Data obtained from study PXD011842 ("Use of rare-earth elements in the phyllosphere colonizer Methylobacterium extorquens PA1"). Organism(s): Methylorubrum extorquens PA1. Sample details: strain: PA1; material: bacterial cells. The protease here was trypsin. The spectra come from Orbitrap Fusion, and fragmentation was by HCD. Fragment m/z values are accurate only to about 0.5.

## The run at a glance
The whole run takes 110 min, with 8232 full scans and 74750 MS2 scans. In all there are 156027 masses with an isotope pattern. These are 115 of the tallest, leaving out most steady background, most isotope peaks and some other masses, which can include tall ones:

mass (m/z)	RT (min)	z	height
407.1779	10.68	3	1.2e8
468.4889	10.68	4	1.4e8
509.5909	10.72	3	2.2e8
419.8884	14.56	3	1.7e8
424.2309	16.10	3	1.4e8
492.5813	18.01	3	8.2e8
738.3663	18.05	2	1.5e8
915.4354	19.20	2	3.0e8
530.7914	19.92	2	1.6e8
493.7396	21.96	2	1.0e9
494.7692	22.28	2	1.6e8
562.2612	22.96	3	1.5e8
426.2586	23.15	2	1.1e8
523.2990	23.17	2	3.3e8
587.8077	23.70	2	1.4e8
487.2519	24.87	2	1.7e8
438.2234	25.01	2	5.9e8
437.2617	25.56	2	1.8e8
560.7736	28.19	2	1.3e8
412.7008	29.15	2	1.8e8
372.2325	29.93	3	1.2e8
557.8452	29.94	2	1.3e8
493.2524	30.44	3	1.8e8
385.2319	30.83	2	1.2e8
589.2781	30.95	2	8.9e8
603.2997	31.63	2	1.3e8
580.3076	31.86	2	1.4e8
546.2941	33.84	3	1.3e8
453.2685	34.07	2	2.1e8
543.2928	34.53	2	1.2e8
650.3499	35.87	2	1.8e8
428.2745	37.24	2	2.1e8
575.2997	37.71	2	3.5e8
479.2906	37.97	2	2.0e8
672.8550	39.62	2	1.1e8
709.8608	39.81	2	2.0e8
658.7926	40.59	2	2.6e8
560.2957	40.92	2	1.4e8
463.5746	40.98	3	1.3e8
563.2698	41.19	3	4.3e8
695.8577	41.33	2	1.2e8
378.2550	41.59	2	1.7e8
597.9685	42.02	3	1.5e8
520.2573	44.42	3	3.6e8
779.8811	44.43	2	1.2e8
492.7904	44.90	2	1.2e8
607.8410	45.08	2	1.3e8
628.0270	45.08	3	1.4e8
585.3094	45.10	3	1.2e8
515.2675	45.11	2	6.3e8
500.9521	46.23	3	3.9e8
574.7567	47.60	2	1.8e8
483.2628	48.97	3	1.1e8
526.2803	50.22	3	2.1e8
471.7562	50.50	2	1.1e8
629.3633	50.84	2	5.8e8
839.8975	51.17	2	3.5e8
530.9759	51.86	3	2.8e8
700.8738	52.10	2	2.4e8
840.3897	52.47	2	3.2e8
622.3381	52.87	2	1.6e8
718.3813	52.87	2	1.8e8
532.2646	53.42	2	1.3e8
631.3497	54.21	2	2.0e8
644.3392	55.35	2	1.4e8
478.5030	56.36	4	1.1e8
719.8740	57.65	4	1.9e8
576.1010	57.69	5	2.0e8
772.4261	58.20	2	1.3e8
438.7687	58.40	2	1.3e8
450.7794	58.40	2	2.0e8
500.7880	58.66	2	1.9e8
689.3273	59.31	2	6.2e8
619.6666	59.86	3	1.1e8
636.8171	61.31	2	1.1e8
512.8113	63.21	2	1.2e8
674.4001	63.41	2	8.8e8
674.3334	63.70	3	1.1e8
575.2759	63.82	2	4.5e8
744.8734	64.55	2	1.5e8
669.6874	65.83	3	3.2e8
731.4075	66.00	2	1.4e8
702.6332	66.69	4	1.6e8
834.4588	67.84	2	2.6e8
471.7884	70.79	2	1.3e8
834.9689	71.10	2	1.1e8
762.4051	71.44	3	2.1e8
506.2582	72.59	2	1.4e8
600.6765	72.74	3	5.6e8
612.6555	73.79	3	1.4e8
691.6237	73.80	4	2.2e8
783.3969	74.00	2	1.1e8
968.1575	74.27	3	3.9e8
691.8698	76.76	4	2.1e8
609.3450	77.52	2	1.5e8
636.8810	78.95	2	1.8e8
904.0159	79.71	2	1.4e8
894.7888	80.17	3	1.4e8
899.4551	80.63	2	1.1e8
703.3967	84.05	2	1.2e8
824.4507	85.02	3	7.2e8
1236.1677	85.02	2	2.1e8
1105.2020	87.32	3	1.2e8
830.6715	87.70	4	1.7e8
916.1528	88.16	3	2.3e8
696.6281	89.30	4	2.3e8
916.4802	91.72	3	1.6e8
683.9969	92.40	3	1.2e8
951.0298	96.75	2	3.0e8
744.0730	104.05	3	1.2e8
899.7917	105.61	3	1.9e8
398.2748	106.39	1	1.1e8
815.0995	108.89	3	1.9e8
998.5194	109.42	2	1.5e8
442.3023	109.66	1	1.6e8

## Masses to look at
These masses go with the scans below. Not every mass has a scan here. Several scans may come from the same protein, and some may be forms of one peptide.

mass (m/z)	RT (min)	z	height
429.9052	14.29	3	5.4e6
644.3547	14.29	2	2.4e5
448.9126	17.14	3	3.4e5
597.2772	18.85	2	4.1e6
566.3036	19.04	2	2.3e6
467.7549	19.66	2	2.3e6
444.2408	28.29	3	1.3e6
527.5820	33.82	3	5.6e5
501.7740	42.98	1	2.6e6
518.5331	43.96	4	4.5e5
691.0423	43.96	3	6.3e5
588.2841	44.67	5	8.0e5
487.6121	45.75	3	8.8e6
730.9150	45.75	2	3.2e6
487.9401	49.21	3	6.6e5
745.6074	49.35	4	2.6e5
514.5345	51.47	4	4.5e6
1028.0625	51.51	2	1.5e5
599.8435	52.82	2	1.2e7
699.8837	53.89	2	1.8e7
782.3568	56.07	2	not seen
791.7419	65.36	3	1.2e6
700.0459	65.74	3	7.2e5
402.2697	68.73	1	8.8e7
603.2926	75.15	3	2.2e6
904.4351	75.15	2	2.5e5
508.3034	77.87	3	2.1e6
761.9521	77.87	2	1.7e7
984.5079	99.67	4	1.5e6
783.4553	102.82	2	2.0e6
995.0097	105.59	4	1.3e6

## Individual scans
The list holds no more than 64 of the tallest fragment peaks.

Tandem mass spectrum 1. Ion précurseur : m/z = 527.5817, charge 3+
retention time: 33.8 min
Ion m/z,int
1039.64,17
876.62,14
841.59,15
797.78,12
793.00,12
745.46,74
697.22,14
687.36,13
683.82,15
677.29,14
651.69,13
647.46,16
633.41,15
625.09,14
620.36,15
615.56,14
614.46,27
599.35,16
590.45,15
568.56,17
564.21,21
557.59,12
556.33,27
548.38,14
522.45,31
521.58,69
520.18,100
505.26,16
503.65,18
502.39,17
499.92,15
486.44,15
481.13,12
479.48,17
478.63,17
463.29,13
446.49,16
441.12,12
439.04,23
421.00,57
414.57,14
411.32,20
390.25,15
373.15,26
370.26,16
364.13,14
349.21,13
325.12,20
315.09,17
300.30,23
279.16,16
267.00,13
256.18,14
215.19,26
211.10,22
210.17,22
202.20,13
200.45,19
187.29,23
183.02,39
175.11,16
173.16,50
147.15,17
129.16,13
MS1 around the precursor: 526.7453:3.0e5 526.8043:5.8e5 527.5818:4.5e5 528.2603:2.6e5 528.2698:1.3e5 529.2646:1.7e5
Matches:
1) QVNSIYMMSHSGAR	99%
Source protein: DNA-directed RNA polymerase subunit beta' (rpoC, A9W8N9, Methylorubrum extorquens)
Ion assignments: y9(2+) = 520.18, y7 = 745.46, p-H2O(3+) = 521.58, y6 = 614.46, y7(2+) or y4-NH3 = 373.15, y8(2+) = 439.04, b2-H2O = 210.17, b4-H2O = 411.32, y9 = 1039.64, y1 = 175.11, y4 = 390.25, y11(2+) = 620.36, y8 = 876.62, y6 isotope = 615.56

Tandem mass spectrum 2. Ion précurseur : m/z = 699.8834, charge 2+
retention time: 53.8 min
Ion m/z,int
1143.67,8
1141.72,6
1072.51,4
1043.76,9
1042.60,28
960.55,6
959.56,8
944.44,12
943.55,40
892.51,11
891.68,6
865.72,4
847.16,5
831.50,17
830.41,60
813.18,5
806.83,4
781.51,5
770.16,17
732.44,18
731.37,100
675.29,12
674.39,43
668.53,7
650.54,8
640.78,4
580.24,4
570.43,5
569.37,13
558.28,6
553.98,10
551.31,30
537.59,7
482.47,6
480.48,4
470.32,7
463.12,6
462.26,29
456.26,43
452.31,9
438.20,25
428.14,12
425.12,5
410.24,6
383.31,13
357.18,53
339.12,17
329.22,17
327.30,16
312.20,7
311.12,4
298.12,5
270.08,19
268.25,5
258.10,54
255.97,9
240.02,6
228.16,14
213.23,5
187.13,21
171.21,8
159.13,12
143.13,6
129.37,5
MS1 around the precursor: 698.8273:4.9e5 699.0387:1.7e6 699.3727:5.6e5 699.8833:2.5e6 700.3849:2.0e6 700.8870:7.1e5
Matches:
1) SVAVVIVGPDGTER	99%
Source protein: DNA-directed RNA polymerase subunit beta' (rpoC, A9W8N9, Methylorubrum extorquens)
Ion assignments: y7 = 731.37, y8 = 830.41, b3 = 258.10, b4 = 357.18, y6 = 674.39, b5 = 456.26, y9 = 943.55, b6-H2O = 551.31, y4 = 462.26, y10 = 1042.60, b5-H2O = 438.20, b2 = 187.13, y7 isotope = 732.44, y8 isotope = 831.50, b4-H2O = 339.12, a4 = 329.22, b6 = 569.37, y9 isotope = 944.44, y6 isotope = 675.29, a2 = 159.13, y10 isotope = 1043.76, b7-H2O = 650.54, b7 = 668.53, y4 isotope = 463.12, b3-H2O = 240.02, y11 = 1141.72, b6 isotope = 570.43

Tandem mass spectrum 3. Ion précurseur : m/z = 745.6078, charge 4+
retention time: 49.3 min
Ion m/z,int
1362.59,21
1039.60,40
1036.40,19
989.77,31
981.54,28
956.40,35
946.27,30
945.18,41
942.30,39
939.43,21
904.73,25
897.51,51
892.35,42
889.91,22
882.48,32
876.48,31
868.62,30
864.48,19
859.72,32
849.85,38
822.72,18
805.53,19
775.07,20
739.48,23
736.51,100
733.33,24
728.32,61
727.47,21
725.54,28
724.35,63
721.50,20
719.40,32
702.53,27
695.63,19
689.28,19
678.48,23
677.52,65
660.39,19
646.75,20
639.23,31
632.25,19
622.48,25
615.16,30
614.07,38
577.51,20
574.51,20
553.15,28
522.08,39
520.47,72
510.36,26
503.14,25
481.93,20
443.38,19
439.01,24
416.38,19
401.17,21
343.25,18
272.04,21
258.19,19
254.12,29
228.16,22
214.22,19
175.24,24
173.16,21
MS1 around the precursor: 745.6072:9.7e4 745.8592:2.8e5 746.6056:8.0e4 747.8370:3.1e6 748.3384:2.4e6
Matches:
1) ISAVQKDENGADK[Carbamyl]QVNSIYMMSHSGAR	20%
2) ISAVQK[Carbamyl]DENGADKQVNSIYMMSHSGAR	15%
3) none of these	65%
Source protein: DNA-directed RNA polymerase subunit beta' (rpoC, A9W8N9, Methylorubrum extorquens), if the peptide is right
Ion assignments under the best match: y9(2+) = 520.47, y12(2+) = 677.52, y9 = 1039.60, b10(2+) = 522.08, y26(3+) = 956.40, y8 = 876.48, y5-NH3 or b14(3+) = 510.36, y1 = 175.24, y8(2+) = 439.01, y2-H2O = 228.16, b3 = 272.04, a2 = 173.16, b23(3+) or y23-H2O(3+) = 864.48

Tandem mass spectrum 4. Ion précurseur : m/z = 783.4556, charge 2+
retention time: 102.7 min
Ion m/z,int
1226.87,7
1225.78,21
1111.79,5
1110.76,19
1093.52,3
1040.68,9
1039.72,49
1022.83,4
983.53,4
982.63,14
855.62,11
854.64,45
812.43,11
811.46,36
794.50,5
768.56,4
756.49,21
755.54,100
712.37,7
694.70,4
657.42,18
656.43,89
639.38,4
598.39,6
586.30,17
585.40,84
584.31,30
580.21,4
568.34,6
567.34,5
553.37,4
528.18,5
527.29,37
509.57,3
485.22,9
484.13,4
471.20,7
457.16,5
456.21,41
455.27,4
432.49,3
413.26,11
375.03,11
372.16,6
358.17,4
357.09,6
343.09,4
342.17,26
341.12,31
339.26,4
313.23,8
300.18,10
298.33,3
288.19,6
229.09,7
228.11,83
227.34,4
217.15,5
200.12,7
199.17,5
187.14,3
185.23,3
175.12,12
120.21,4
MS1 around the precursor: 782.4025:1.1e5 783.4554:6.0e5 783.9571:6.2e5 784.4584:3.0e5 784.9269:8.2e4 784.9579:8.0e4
Matches:
1) [Carbamyl]-AIIDAGQVVAPLSIR	90%
Source protein: DNA-directed RNA polymerase subunit beta' (rpoC, A9W8N9, Methylorubrum extorquens)
Ion assignments: y7 = 755.54, y6 = 656.43, y5 = 585.40, b2 = 228.11, y10 = 1039.72, y8 = 854.64, b4 = 456.21, b5 = 527.29, b8 = 811.46, b3 = 341.12, b6 = 584.31, y12 = 1225.78, y7 isotope = 756.49, y11 = 1110.76, y6 isotope = 657.42, y5 isotope = 586.30, y9 = 982.63, y1 = 175.12, b8 isotope = 812.43, y8 isotope = 855.62, y10 isotope = 1040.68, a3 = 313.23, y12 isotope = 1226.87, a2 = 200.12, b7 = 712.37, y2 = 288.19, y5-NH3 = 568.34, b4 isotope = 457.16, y11 isotope = 1111.79, b5 isotope = 528.18, b8-NH3 = 794.50, y9 isotope = 983.53, y6-NH3 = 639.38

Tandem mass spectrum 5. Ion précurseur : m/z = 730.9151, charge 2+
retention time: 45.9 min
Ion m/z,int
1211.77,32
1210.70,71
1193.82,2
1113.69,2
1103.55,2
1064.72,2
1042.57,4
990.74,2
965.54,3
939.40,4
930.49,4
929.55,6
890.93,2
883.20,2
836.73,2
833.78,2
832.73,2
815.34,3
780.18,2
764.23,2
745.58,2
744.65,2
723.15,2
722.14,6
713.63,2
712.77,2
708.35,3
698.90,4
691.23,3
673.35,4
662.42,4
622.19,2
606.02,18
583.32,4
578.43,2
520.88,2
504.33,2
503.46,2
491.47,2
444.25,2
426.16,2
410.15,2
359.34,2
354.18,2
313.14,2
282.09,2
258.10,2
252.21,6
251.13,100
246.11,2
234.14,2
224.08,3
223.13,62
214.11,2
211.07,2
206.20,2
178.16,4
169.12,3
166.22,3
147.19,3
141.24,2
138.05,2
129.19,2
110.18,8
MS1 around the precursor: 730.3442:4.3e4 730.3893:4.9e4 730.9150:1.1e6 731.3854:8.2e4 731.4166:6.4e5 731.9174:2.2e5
Matches:
1) HLPAINAAGIQEVK	99%
Source protein: DNA-directed RNA polymerase subunit beta' (rpoC, A9W8N9, Methylorubrum extorquens)
Ion assignments: b2 = 251.13, y12 = 1210.70, a2 = 223.13, y12 isotope = 1211.77, y12(2+) = 606.02, y9 = 929.55, y6 = 673.35, y13(2+) = 662.42, y10 = 1042.57, y1 = 147.19, y11 = 1113.69, y2 = 246.11, y1-H2O = 129.19

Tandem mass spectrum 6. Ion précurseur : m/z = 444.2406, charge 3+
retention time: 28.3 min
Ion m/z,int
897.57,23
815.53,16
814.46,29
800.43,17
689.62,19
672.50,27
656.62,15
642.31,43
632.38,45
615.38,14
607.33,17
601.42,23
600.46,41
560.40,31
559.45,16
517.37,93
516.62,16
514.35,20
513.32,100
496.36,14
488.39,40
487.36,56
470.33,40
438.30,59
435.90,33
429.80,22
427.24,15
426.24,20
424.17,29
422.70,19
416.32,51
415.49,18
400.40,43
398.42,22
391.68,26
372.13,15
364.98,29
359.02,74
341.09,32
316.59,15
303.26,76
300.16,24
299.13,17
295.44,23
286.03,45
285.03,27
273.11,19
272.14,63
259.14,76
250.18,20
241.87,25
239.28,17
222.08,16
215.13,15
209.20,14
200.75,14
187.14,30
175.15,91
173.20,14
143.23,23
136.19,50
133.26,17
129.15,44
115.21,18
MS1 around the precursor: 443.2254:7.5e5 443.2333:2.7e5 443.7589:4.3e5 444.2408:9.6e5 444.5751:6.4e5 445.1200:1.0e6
Matches:
1) [Carbamyl]-VRVDEGDTIKR	80%
2) none of these	20%
Source protein: DNA-directed RNA polymerase subunit beta' (rpoC, A9W8N9, Methylorubrum extorquens), if the peptide is right
Ion assignments: b4 = 513.32, y4 = 517.37, y1 = 175.15, y2 = 303.26, p-H2O(3+) = 438.30, y3 = 416.32, y5 = 632.38, b5 = 642.31, b7 = 814.46, b4 isotope = 514.35, b2 = 299.13, b7 isotope = 815.53, y5(2+) = 316.59, y5-NH3 = 615.38

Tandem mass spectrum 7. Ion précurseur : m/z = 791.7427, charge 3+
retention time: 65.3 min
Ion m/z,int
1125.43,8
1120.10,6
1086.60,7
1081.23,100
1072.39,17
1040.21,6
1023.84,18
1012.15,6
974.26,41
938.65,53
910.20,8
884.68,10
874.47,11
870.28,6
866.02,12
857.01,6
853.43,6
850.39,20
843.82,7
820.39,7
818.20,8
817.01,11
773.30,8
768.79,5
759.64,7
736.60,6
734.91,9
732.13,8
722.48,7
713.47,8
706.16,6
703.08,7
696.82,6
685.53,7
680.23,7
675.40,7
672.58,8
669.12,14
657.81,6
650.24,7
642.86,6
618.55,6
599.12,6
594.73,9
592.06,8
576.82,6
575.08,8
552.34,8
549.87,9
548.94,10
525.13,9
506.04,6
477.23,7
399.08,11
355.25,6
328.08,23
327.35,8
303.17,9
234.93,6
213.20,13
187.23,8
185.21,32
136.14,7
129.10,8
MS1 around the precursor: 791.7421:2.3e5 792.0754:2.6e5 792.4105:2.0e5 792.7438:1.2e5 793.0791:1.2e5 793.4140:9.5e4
Matches:
1) LVDVAQDAVIREVDC[Carbamidomethyl]GTTNGIK	90%
Source protein: DNA-directed RNA polymerase subunit beta' (rpoC, A9W8N9, Methylorubrum extorquens)
Ion assignments: y20(2+) = 1081.23, y17(2+) = 938.65, y18(2+) = 974.26, a2 = 185.21, b3 = 328.08, y8 = 850.39, y19(2+) = 1023.84, b2 = 213.20, y15(2+) = 817.01, y16(2+) = 874.47, y1-H2O = 129.10, y13(2+) = 732.13, y12(2+) = 675.40

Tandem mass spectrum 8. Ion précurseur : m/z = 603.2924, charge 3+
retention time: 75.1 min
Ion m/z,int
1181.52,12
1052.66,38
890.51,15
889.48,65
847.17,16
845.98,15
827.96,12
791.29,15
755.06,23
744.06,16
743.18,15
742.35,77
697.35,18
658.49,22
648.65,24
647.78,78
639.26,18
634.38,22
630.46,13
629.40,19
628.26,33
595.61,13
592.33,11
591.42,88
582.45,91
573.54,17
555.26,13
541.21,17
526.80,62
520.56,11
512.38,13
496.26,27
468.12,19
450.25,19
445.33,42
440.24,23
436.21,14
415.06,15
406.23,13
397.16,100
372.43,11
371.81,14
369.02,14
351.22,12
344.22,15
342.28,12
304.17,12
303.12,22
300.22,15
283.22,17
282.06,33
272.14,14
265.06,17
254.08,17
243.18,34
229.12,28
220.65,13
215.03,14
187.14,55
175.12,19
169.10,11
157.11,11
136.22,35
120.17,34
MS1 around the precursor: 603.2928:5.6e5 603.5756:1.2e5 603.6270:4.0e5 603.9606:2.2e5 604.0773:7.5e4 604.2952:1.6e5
Matches:
1) EGLDVLEYFNSTHGAR	99%
Source protein: DNA-directed RNA polymerase subunit beta' (rpoC, A9W8N9, Methylorubrum extorquens)
Ion assignments: b4-H2O = 397.16, y10(2+) = 591.42, y11(2+) = 647.78, y7 = 742.35, y8 = 889.48, y9(2+) = 526.80, b2 = 187.14, y8(2+) = 445.33, y9 = 1052.66, Imm-Y = 136.22, Imm-F = 120.17, b3-H2O = 282.06, y6 = 628.26, y2-NH3 = 229.12, b5-H2O = 496.26, y13(2+) = 755.06, y4 = 440.24, y3 = 303.12, b11(2+) = 634.38, y1 = 175.12, y12(2+) = 697.35, y5 = 541.21, y8 isotope = 890.51, b3 = 300.22, b4 = 415.06, y7 isotope = 743.18, y7(2+) = 371.81, a3 = 272.14, y4(2+) = 220.65, y10 = 1181.52, b2-H2O = 169.10, y1-H2O = 157.11

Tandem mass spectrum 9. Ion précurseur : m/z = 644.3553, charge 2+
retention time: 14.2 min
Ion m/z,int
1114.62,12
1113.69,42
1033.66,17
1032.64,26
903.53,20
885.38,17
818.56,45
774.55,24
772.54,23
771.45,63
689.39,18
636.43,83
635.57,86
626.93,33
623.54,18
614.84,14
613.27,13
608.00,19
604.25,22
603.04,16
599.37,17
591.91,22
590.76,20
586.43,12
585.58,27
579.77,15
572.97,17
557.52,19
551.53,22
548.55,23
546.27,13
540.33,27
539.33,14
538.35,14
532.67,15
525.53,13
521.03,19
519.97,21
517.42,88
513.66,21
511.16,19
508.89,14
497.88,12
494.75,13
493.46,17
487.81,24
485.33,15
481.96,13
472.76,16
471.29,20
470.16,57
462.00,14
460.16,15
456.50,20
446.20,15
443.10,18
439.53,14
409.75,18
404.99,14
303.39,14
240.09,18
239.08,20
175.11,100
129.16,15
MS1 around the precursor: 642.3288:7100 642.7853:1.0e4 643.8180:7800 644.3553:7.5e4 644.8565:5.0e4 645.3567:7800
Matches:
1) VRVDEGDTIKR	99%
Source protein: DNA-directed RNA polymerase subunit beta' (rpoC, A9W8N9, Methylorubrum extorquens)
Ion assignments: y1 = 175.11, y4 = 517.42, p-H2O(2+) = 635.57, b7 = 771.45, b4 = 470.16, y7 = 818.56, b10 = 1113.69, y9 = 1032.64, b7 isotope = 772.54, b4 isotope = 471.29, y6 = 689.39, b5 = 599.37, y9 isotope = 1033.66, y2 = 303.39, b10 isotope = 1114.62

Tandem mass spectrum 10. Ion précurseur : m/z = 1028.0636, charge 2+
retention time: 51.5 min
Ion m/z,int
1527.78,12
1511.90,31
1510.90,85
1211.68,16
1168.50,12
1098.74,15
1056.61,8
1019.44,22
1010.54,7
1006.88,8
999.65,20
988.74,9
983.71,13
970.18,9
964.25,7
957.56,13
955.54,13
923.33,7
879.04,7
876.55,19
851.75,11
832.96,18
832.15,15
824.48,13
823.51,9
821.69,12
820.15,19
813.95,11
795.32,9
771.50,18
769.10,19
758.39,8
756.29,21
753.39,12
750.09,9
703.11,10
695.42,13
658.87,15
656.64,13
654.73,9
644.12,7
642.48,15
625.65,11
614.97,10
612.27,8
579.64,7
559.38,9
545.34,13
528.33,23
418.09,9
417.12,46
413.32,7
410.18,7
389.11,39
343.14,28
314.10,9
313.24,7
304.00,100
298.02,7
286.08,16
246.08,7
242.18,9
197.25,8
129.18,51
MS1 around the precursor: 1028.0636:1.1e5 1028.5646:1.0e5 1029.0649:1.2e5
Matches:
1) TSDLKPAMLVLDQDGKPVK	99%
Source protein: DNA-directed RNA polymerase subunit beta' (rpoC, A9W8N9, Methylorubrum extorquens)
Ion assignments: b3 = 304.00, y14 = 1510.90, y1-H2O = 129.18, b4 = 417.12, a4 = 389.11, y14 isotope = 1511.90, y3 = 343.14, y5 or b5-NH3 = 528.33, p-H2O(2+) = 1019.44, y14(2+) = 756.29, y9 = 999.65, y16(2+) = 876.55, y15(2+) = 820.15, y7 = 771.50, b3-H2O = 286.08, y11 = 1211.68, b6 = 642.48, y10 = 1098.74, b9 = 957.56, b5 = 545.34, b7-H2O = 695.42, y7-H2O = 753.39, b14 = 1527.78, b4 isotope = 418.09, b10 = 1056.61, y2 = 246.08

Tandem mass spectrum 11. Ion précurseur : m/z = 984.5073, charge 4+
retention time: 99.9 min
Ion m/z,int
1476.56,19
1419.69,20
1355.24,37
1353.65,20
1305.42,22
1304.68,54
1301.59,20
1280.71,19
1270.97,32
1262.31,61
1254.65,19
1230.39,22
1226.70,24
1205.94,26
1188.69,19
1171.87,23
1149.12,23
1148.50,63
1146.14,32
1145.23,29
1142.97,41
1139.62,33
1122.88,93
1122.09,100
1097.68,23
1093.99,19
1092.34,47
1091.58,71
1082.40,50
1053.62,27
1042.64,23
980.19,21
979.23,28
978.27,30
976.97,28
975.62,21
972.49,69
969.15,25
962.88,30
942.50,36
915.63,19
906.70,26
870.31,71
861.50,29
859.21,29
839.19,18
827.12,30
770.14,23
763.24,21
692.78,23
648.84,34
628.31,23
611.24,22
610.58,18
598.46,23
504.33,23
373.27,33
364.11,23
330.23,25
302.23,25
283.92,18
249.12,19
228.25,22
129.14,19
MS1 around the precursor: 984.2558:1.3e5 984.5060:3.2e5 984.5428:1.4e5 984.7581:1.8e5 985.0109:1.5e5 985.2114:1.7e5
Matches:
1) GLMAKPSGEIIETPIISNFKEGLDVLEYFN[Deamidated]STHGAR	85%
2) none of these	15%
Source protein: DNA-directed RNA polymerase subunit beta' (rpoC, A9W8N9, Methylorubrum extorquens)
Ion assignments: y23(3+) = 870.31, b24-H2O(2+) = 1262.31, y23(2+) = 1304.68, y20(2+) = 1142.97, y24(2+) = 1355.24, b4 = 373.27, b24(2+) = 1270.97, y9 = 1053.62, b3 = 302.23, y17(2+) = 969.15, b12 = 1226.70, y18(2+) = 1042.64, y6 = 628.31, b11 = 1097.68, b6 = 598.46, y2-H2O = 228.25, y6-NH3 = 611.24, y25(2+) = 1419.69, b35(3+) = 1254.65, y26(2+) = 1476.56

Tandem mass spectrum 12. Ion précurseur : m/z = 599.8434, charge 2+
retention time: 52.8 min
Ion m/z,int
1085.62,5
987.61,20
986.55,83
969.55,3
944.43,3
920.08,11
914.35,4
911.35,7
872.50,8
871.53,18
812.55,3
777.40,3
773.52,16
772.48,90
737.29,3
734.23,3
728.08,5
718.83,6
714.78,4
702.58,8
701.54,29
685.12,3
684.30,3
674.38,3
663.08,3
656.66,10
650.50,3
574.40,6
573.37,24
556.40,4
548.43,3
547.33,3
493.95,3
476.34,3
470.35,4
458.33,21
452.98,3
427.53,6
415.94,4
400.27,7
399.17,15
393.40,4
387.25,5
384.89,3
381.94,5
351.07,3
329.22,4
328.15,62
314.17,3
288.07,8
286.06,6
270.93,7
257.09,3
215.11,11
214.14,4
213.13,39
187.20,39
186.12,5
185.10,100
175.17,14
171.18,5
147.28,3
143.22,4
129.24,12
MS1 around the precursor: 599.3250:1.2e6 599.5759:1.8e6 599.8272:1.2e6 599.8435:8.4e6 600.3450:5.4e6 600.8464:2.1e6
Matches:
1) LVDVAQDAVIR	99%
Source protein: DNA-directed RNA polymerase subunit beta' (rpoC, A9W8N9, Methylorubrum extorquens)
Ion assignments: a2 = 185.10, y7 = 772.48, y9 = 986.55, b3 = 328.15, b2 = 213.13, y6 = 701.54, y5 = 573.37, y4 = 458.33, y9 isotope = 987.61, y8 = 871.53, y7 isotope = 773.52, a4 = 399.17, y1 = 175.17, y2 = 288.07, y6 isotope = 702.58, y8 isotope = 872.50, y5 isotope = 574.40, y3 = 387.25, y10 = 1085.62, y5-NH3 = 556.40, a5 = 470.35, y9-NH3 = 969.55, y6-NH3 = 684.30, b8 = 812.55

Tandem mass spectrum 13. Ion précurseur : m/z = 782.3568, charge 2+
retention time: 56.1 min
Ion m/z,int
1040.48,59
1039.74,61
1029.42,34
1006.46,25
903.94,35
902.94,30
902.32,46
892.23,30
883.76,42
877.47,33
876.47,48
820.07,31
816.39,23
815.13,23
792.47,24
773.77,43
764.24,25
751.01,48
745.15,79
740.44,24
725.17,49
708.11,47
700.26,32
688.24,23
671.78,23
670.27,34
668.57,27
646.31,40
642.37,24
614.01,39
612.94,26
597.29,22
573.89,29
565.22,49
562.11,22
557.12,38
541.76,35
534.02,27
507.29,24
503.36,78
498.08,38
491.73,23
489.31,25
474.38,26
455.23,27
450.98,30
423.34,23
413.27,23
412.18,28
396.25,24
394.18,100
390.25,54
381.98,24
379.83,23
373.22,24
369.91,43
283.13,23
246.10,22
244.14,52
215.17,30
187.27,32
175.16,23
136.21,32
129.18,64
Against scan 1, this peptide measures about 17.02 Da lighter. Recurring here: that scan's y1, y4, y7, y8 and y9.
Matches:
1) [Gln->pyro-Glu]-QVNSIYMMSHSGAR	99%
Source protein: DNA-directed RNA polymerase subunit beta' (rpoC, A9W8N9, Methylorubrum extorquens)
Ion assignments: b4-H2O = 394.18, y7 = 745.15, y9 = 1039.74, y4 = 390.25, y8 = 876.47, p-H2O(2+) = 773.77, b6-H2O = 670.27, y8 isotope = 877.47, Imm-Y = 136.21, b4 = 412.18, y4-NH3 or y7(2+) = 373.22, b5-H2O = 507.29, b6 = 688.24, y1 = 175.16, y2 = 246.10, y6-NH3 = 597.29

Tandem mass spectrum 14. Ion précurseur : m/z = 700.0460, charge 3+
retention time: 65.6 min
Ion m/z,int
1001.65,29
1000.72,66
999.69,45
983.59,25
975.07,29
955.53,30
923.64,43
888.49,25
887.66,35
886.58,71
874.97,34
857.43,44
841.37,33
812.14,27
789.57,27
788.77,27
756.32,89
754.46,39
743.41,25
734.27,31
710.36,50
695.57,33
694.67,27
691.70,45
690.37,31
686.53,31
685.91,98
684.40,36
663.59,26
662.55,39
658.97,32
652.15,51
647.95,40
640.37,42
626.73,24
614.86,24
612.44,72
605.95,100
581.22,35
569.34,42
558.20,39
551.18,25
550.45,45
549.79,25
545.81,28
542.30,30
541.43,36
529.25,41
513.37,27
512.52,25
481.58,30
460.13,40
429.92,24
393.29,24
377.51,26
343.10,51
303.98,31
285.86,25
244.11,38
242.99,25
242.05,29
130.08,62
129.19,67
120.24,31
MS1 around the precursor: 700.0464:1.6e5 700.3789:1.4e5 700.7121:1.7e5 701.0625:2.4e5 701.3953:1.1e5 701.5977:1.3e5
Matches:
1) TSDLK[Carbamyl]PAMLVLDQDGKPVK	40%
2) [Carbamyl]-TSDLKPAMLVLDQDGKPVK	25%
3) none of these	35%
Source protein: DNA-directed RNA polymerase subunit beta' (rpoC, A9W8N9, Methylorubrum extorquens), if the peptide is right
Ion assignments under the best match: y14(2+) or b7 = 756.32, y8 = 886.58, y1-H2O = 129.19, b9 = 1000.72, y3 or b6(2+) = 343.10, y9 = 999.69, y8 isotope = 887.66, y15(2+) = 841.37, y17(2+) = 955.53, b9 isotope = 1001.65, y10(2+) = 549.79

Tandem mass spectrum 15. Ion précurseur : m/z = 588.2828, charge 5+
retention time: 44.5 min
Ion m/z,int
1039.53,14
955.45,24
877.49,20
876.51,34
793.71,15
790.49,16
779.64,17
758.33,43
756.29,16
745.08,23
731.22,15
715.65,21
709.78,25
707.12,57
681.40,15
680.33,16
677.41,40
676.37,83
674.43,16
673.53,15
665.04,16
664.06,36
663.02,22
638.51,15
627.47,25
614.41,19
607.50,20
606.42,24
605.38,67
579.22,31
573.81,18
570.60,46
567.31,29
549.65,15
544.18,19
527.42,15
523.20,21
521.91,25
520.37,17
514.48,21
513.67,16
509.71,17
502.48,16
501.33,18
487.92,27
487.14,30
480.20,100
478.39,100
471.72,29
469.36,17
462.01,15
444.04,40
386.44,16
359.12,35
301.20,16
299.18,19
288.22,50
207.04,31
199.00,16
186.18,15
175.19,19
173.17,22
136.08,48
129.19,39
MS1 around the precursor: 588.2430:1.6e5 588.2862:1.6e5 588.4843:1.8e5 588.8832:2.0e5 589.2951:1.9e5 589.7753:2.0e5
Relative to scan 1, the neutral mass is about 1356.65 Da heavier. Shared peaks include that scan's y1, y6, y8, y9 and y9(2+).
Matches:
1) ISAVQKDEN[Deamidated]GADKQVNSIYMMSHSGAR	60%
2) none of these	40%
Source protein: DNA-directed RNA polymerase subunit beta' (rpoC, A9W8N9, Methylorubrum extorquens), if the peptide is right
Ion assignments: Imm-Y = 136.08, y15(3+) = 570.60, y8 = 876.51, b6 = 627.47, a2 = 173.17, y8 isotope = 877.49, y1 = 175.19, y6 = 614.41, y9(2+) = 520.37, y5 = 527.42, y9 = 1039.53

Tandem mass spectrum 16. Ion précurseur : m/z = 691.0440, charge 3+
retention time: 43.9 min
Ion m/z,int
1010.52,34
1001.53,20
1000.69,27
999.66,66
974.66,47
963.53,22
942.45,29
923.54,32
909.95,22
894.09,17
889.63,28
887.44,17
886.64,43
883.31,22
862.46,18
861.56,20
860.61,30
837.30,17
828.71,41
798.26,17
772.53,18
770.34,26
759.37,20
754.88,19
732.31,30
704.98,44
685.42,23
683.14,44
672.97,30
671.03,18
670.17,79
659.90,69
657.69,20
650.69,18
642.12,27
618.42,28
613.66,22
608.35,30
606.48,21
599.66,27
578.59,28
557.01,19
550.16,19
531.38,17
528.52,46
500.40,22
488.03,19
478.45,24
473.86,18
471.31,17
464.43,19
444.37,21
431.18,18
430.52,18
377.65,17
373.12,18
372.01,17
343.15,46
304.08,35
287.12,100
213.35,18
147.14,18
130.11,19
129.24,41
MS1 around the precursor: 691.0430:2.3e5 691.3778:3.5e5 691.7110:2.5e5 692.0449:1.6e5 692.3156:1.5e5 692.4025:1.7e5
Relative to scan 10, this peptide measures about 16.00 Da heavier. The peaks in common include that scan's b3, y3 and y9.
Matches:
1) TSDLKPAM[Oxidation]LVLDQDGKPVK	99%
Source protein: DNA-directed RNA polymerase subunit beta' (rpoC, A9W8N9, Methylorubrum extorquens)
Ion assignments: y9 = 999.66, y5 = 528.52, y3 = 343.15, y8 = 886.64, y1-H2O = 129.24, b3 = 304.08, b8 = 860.61, y17(2+) = 942.45, y9 isotope = 1000.69, b9-H2O(2+) = 478.45, y9(2+) = 500.40, y11(2+) = 606.48, b8 isotope = 861.56, y18(3+) = 657.69, y10(2+) = 550.16, b14(2+) = 772.53, y1 = 147.14, y4 = 471.31

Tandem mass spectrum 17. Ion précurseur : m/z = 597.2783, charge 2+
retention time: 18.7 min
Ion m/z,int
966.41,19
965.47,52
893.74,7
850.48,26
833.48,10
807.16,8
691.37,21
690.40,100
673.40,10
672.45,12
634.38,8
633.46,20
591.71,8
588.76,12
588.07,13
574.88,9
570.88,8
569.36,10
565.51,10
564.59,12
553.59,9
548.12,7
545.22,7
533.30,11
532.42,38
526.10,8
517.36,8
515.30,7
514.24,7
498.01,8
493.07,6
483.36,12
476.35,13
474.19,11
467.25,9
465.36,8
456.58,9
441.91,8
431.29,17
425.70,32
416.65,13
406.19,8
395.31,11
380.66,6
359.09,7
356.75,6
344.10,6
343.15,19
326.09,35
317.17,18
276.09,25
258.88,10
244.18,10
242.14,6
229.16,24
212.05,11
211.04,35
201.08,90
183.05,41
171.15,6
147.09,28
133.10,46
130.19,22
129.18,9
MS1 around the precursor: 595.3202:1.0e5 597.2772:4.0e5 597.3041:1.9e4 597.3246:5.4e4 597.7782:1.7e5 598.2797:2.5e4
Matches:
1) EVDC[Carbamidomethyl]GTTNGIK	99%
Source protein: DNA-directed RNA polymerase subunit beta' (rpoC, A9W8N9, Methylorubrum extorquens)
Ion assignments: y7 = 690.40, a2 = 201.08, y9 = 965.47, y5 = 532.42, b3-H2O = 326.09, y8(2+) = 425.70, y1 = 147.09, y8 = 850.48, b2 = 229.16, y7 isotope = 691.37, y6 = 633.46, y9 isotope = 966.41, y3 or y6(2+) = 317.17, y4 = 431.29, y9(2+) = 483.36, y5 isotope = 533.30, y1-H2O = 129.18, y6 isotope = 634.38, y5-NH3 = 515.30, y5-H2O = 514.24, y2-H2O = 242.14

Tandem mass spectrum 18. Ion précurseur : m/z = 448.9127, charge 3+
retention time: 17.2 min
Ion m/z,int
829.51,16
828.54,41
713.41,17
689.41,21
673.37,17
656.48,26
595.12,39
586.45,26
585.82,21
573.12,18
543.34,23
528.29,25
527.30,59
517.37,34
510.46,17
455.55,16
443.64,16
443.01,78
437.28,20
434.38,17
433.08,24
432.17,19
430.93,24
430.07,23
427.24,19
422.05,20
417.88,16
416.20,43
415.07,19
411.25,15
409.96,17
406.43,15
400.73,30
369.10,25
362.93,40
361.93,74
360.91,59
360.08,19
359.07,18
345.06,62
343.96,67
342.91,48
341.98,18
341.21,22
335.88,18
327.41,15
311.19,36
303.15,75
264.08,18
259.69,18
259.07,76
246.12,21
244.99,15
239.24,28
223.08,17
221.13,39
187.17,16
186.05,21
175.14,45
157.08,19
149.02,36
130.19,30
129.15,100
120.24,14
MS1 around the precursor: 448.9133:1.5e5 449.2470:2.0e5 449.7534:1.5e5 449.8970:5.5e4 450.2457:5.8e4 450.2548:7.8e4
Relative to scan 9, the neutral mass is about 57.02 Da heavier. Shared peaks include scan 9's y1, y2, y4 and y6. Shifted by that mass: scan 9's b4 to 527.30, b5 to 656.48, b7 to 828.54.
Matches:
1) [Carbamidomethyl]-VRVDEGDTIKR	65%
2) none of these	35%
Source protein: DNA-directed RNA polymerase subunit beta' (rpoC, A9W8N9, Methylorubrum extorquens), if the peptide is right
Ion assignments: a1 = 129.15, p-H2O(3+) = 443.01, y2 = 303.15, b4 = 527.30, y1 = 175.14, y3 = 416.20, b7 = 828.54, y10(2+) = 595.12, y4 = 517.37, b5 = 656.48, b4 isotope = 528.29, b10(2+) or y10-H2O(2+) = 585.82, y6 = 689.41, b7(2+) = 415.07, y7(2+) = 409.96, b6 = 713.41, b7 isotope = 829.51

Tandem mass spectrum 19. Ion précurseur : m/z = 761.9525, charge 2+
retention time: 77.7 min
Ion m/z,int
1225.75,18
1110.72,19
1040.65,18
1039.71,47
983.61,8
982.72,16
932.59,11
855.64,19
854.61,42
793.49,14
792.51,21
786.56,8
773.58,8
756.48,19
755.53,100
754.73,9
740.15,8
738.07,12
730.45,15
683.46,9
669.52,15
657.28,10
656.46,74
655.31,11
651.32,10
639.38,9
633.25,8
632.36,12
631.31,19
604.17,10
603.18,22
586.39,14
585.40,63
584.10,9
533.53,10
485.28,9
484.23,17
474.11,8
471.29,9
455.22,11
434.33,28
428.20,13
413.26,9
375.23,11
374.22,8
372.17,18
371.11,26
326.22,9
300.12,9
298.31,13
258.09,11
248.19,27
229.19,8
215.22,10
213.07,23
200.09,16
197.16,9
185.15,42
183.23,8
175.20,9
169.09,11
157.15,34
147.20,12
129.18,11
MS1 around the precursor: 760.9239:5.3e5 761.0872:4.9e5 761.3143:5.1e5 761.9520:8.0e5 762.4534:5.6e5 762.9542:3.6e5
Compared with scan 4, the neutral mass is about 43.01 Da lighter. The peaks in common include scan 4's y5, y6, y7, y8, y9, y10, y11 and y12. Moved by the same mass: that scan's b2 to 185.15, b3 to 298.31, b4 to 413.26, b5 to 484.23, b7 to 669.52.
Matches:
1) AIIDAGQVVAPLSIR	99%
Source protein: DNA-directed RNA polymerase subunit beta' (rpoC, A9W8N9, Methylorubrum extorquens)
Ion assignments: y7 = 755.53, y6 = 656.46, y5 = 585.40, y10 = 1039.71, b2 = 185.15, y8 = 854.61, a2 = 157.15, y11 = 1110.72, y7 isotope = 756.48, y8 isotope = 855.64, y12 = 1225.75, y10 isotope = 1040.65, b5 = 484.23, y9 = 982.72, b7 = 669.52, y5 isotope = 586.39, b3 = 298.31, y3 = 375.23, b7-H2O = 651.32, y6 isotope = 657.28, b4 = 413.26, y1 = 175.20, y9 isotope = 983.61

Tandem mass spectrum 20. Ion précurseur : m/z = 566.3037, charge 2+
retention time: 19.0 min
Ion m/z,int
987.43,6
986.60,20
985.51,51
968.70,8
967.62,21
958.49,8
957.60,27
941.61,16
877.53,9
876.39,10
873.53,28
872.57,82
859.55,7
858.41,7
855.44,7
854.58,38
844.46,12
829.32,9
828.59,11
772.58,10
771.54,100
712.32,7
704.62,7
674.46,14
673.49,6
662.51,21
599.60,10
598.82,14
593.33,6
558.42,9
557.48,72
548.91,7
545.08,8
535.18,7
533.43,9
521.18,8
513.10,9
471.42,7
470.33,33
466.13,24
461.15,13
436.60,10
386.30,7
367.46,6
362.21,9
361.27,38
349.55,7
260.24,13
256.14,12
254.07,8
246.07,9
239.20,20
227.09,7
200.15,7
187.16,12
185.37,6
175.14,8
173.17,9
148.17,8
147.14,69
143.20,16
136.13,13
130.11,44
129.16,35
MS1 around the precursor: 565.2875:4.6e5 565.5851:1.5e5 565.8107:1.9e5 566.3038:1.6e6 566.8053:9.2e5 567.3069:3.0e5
Against scan 9, the neutral mass is about 156.10 Da lighter. Recurring here: that scan's b4 and b7. Moved by the same mass: scan 9's y2 to 147.14 (y1 here), y4 to 361.27 (y3 here), y6 to 533.43 (y5 here), y7 to 662.51 (y6 here), y9 to 876.39 (y8 here).
Matches:
1) VRVDEGDTIK	99%
Source protein: DNA-directed RNA polymerase subunit beta' (rpoC, A9W8N9, Methylorubrum extorquens)
Ion assignments: b7 = 771.54, b8 = 872.57, p-H2O(2+) = 557.48, y1 = 147.14, b9 = 985.51, y1-NH3 = 130.11, y3 = 361.27, y1-H2O = 129.16, b4 = 470.33, b8 isotope = 873.53, y6 = 662.51, b9-H2O = 967.62, b9 isotope = 986.60, b2-NH3 = 239.20, y2 = 260.24, b2 = 256.14, a8 = 844.46, b7 isotope = 772.58, y8 = 876.39, y5 = 533.43, y3 isotope = 362.21, b9-H2O isotope = 968.70, b4 isotope = 471.42, y8-H2O = 858.41, b7(2+) = 386.30

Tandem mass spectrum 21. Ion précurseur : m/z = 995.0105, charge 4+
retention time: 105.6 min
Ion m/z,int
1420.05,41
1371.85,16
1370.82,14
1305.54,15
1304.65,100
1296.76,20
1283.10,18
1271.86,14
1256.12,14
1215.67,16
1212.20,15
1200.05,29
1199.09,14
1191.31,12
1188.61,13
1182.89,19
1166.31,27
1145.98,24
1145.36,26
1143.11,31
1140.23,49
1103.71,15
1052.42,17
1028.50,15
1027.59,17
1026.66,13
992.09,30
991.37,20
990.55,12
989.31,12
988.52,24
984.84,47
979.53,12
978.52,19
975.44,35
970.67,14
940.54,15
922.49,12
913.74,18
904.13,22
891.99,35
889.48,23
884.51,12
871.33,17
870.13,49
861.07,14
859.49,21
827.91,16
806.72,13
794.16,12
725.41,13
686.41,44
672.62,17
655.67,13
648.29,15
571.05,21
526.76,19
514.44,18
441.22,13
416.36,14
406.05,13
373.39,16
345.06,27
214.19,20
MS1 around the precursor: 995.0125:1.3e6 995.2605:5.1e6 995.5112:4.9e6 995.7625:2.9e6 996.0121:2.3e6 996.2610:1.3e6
Matches:
1) [Carbamyl]-GLMAKPSGEIIETPIISNFKEGLDVLEYFNSTHGAR	35%
2) none of these	65%
Source protein: DNA-directed RNA polymerase subunit beta' (rpoC, A9W8N9, Methylorubrum extorquens), if the peptide is right
Ion assignments: y23(2+) = 1304.65, y23(3+) = 870.13, b3 = 345.06, y31(3+) = 1145.36, y8 = 889.48, b11(2+) = 571.05, b2 = 214.19, y9(2+) = 526.76, b10(2+) = 514.44, y9 = 1052.42, b10 = 1027.59, y21(2+) = 1199.09, b13 = 1370.82, b4 = 416.36, y22(2+) = 1256.12, y7-NH3 or b14-H2O(2+) = 725.41, p-H2O(4+) = 990.55

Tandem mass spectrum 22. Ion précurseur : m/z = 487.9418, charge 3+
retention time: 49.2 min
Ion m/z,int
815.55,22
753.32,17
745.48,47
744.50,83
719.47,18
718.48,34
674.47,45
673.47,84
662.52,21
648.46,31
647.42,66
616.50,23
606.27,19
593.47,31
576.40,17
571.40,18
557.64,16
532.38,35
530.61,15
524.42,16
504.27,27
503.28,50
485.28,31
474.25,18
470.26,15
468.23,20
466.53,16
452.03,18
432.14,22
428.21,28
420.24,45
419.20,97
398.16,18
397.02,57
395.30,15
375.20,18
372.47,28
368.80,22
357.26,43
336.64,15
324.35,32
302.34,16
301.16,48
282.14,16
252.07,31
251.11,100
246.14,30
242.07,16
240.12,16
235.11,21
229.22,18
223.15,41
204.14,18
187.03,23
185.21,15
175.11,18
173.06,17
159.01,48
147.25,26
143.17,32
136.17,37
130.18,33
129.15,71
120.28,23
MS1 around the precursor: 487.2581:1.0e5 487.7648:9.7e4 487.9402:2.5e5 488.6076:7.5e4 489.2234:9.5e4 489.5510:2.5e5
Relative to scan 5, this peptide measures about 0.99 Da heavier. Recurring here: scan 5's b2, y1, y2 and y6.
Matches:
1) HLPAIN[Deamidated]AAGIQEVK	98%
Source protein: DNA-directed RNA polymerase subunit beta' (rpoC, A9W8N9, Methylorubrum extorquens)
Ion assignments: b2 = 251.11, b4 = 419.20, y6 = 673.47, y7 = 744.50, y1-H2O = 129.15, b6 = 647.42, y4 = 503.28, y7 isotope = 745.48, y6 isotope = 674.47, a2 = 223.15, b5 = 532.38, b7 = 718.48, b6(2+) = 324.35, b6 isotope = 648.46, y2 = 246.14, y1 = 147.25, y5 = 616.50, y8 = 815.55, y2-NH3 = 229.22, y3 = 375.20, b7 isotope = 719.47, b8(2+) = 395.30

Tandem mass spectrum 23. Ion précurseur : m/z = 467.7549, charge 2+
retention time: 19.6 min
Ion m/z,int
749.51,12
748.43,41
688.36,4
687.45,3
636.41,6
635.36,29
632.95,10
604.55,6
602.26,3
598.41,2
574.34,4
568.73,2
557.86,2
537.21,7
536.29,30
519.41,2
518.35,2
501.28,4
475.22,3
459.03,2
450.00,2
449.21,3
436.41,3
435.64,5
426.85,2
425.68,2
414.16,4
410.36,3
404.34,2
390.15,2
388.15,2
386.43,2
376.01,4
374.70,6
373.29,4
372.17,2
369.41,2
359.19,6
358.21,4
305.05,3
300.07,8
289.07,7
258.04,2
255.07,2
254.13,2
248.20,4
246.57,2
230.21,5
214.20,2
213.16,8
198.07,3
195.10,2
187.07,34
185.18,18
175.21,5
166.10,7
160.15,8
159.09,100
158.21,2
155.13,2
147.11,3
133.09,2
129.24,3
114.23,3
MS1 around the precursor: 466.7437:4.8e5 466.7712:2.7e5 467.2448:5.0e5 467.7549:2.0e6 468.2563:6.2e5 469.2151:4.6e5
Matches:
1) SVLVC[Carbamidomethyl]QTK	99%
Source protein: DNA-directed RNA polymerase subunit beta' (rpoC, A9W8N9, Methylorubrum extorquens)
Ion assignments: a2 = 159.09, y6 = 748.43, b2 = 187.07, y4 = 536.29, y5 = 635.36, y6 isotope = 749.51, y4 isotope = 537.21, y5 isotope = 636.41, y3-NH3 = 359.19, y2-H2O = 230.21, y2 = 248.20, y3-H2O = 358.21, y1 = 147.11, b6 = 687.45, y4-H2O = 518.35

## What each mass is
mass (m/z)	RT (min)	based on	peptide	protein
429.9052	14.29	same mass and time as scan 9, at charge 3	VRVDEGDTIKR	rpoC
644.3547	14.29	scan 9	VRVDEGDTIKR	rpoC
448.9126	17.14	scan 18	[Carbamidomethyl]-VRVDEGDTIKR (uncertain)	rpoC, if the peptide is right
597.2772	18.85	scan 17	EVDC[Carbamidomethyl]GTTNGIK	rpoC
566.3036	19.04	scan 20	VRVDEGDTIK	rpoC
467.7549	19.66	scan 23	SVLVC[Carbamidomethyl]QTK	rpoC
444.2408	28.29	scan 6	[Carbamyl]-VRVDEGDTIKR (uncertain)	rpoC, if the peptide is right
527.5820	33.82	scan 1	QVNSIYMMSHSGAR	rpoC
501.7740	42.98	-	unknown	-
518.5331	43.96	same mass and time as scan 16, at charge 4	TSDLKPAM[Oxidation]LVLDQDGKPVK	rpoC
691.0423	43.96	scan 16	TSDLKPAM[Oxidation]LVLDQDGKPVK	rpoC
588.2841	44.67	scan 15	ISAVQKDEN[Deamidated]GADKQVNSIYMMSHSGAR (uncertain)	rpoC, if the peptide is right
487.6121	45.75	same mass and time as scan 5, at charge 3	HLPAINAAGIQEVK	rpoC
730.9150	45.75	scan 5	HLPAINAAGIQEVK	rpoC
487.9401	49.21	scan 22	HLPAIN[Deamidated]AAGIQEVK	rpoC
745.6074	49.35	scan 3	ISAVQKDENGADK[Carbamyl]QVNSIYMMSHSGAR (only a guess)	rpoC, if the peptide is right
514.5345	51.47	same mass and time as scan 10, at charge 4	TSDLKPAMLVLDQDGKPVK	rpoC
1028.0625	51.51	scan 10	TSDLKPAMLVLDQDGKPVK	rpoC
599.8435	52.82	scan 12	LVDVAQDAVIR	rpoC
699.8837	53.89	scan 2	SVAVVIVGPDGTER	rpoC
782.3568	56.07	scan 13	[Gln->pyro-Glu]-QVNSIYMMSHSGAR	rpoC
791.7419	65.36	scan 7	LVDVAQDAVIREVDC[Carbamidomethyl]GTTNGIK	rpoC
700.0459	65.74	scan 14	TSDLK[Carbamyl]PAMLVLDQDGKPVK (only a guess)	rpoC, if the peptide is right
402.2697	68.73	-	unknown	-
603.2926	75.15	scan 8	EGLDVLEYFNSTHGAR	rpoC
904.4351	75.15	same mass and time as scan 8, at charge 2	EGLDVLEYFNSTHGAR	rpoC
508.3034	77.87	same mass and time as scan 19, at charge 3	AIIDAGQVVAPLSIR	rpoC
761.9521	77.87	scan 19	AIIDAGQVVAPLSIR	rpoC
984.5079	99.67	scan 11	GLMAKPSGEIIETPIISNFKEGLDVLEYFN[Deamidated]STHGAR	rpoC
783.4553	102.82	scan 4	[Carbamyl]-AIIDAGQVVAPLSIR	rpoC
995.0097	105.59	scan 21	[Carbamyl]-GLMAKPSGEIIETPIISNFKEGLDVLEYFNSTHGAR (only a guess)	rpoC, if the peptide is right

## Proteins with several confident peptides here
- Scans 1, 2, 4, 5, 7, 8, 9, 10, 11, 12, 13, 16, 17, 19, 20, 22 and 23: 13 peptides of DNA-directed RNA polymerase subunit beta' (rpoC, A9W8N9, Methylorubrum extorquens). These scans cover residues 724-737, 751-786, 806-827, 830-844, 873-886, 889-896, 983-996, 1007-1017 and 1074-1092 of its 1405 residues. Scans 3, 6, 14, 15, 18 and 21 may belong here too.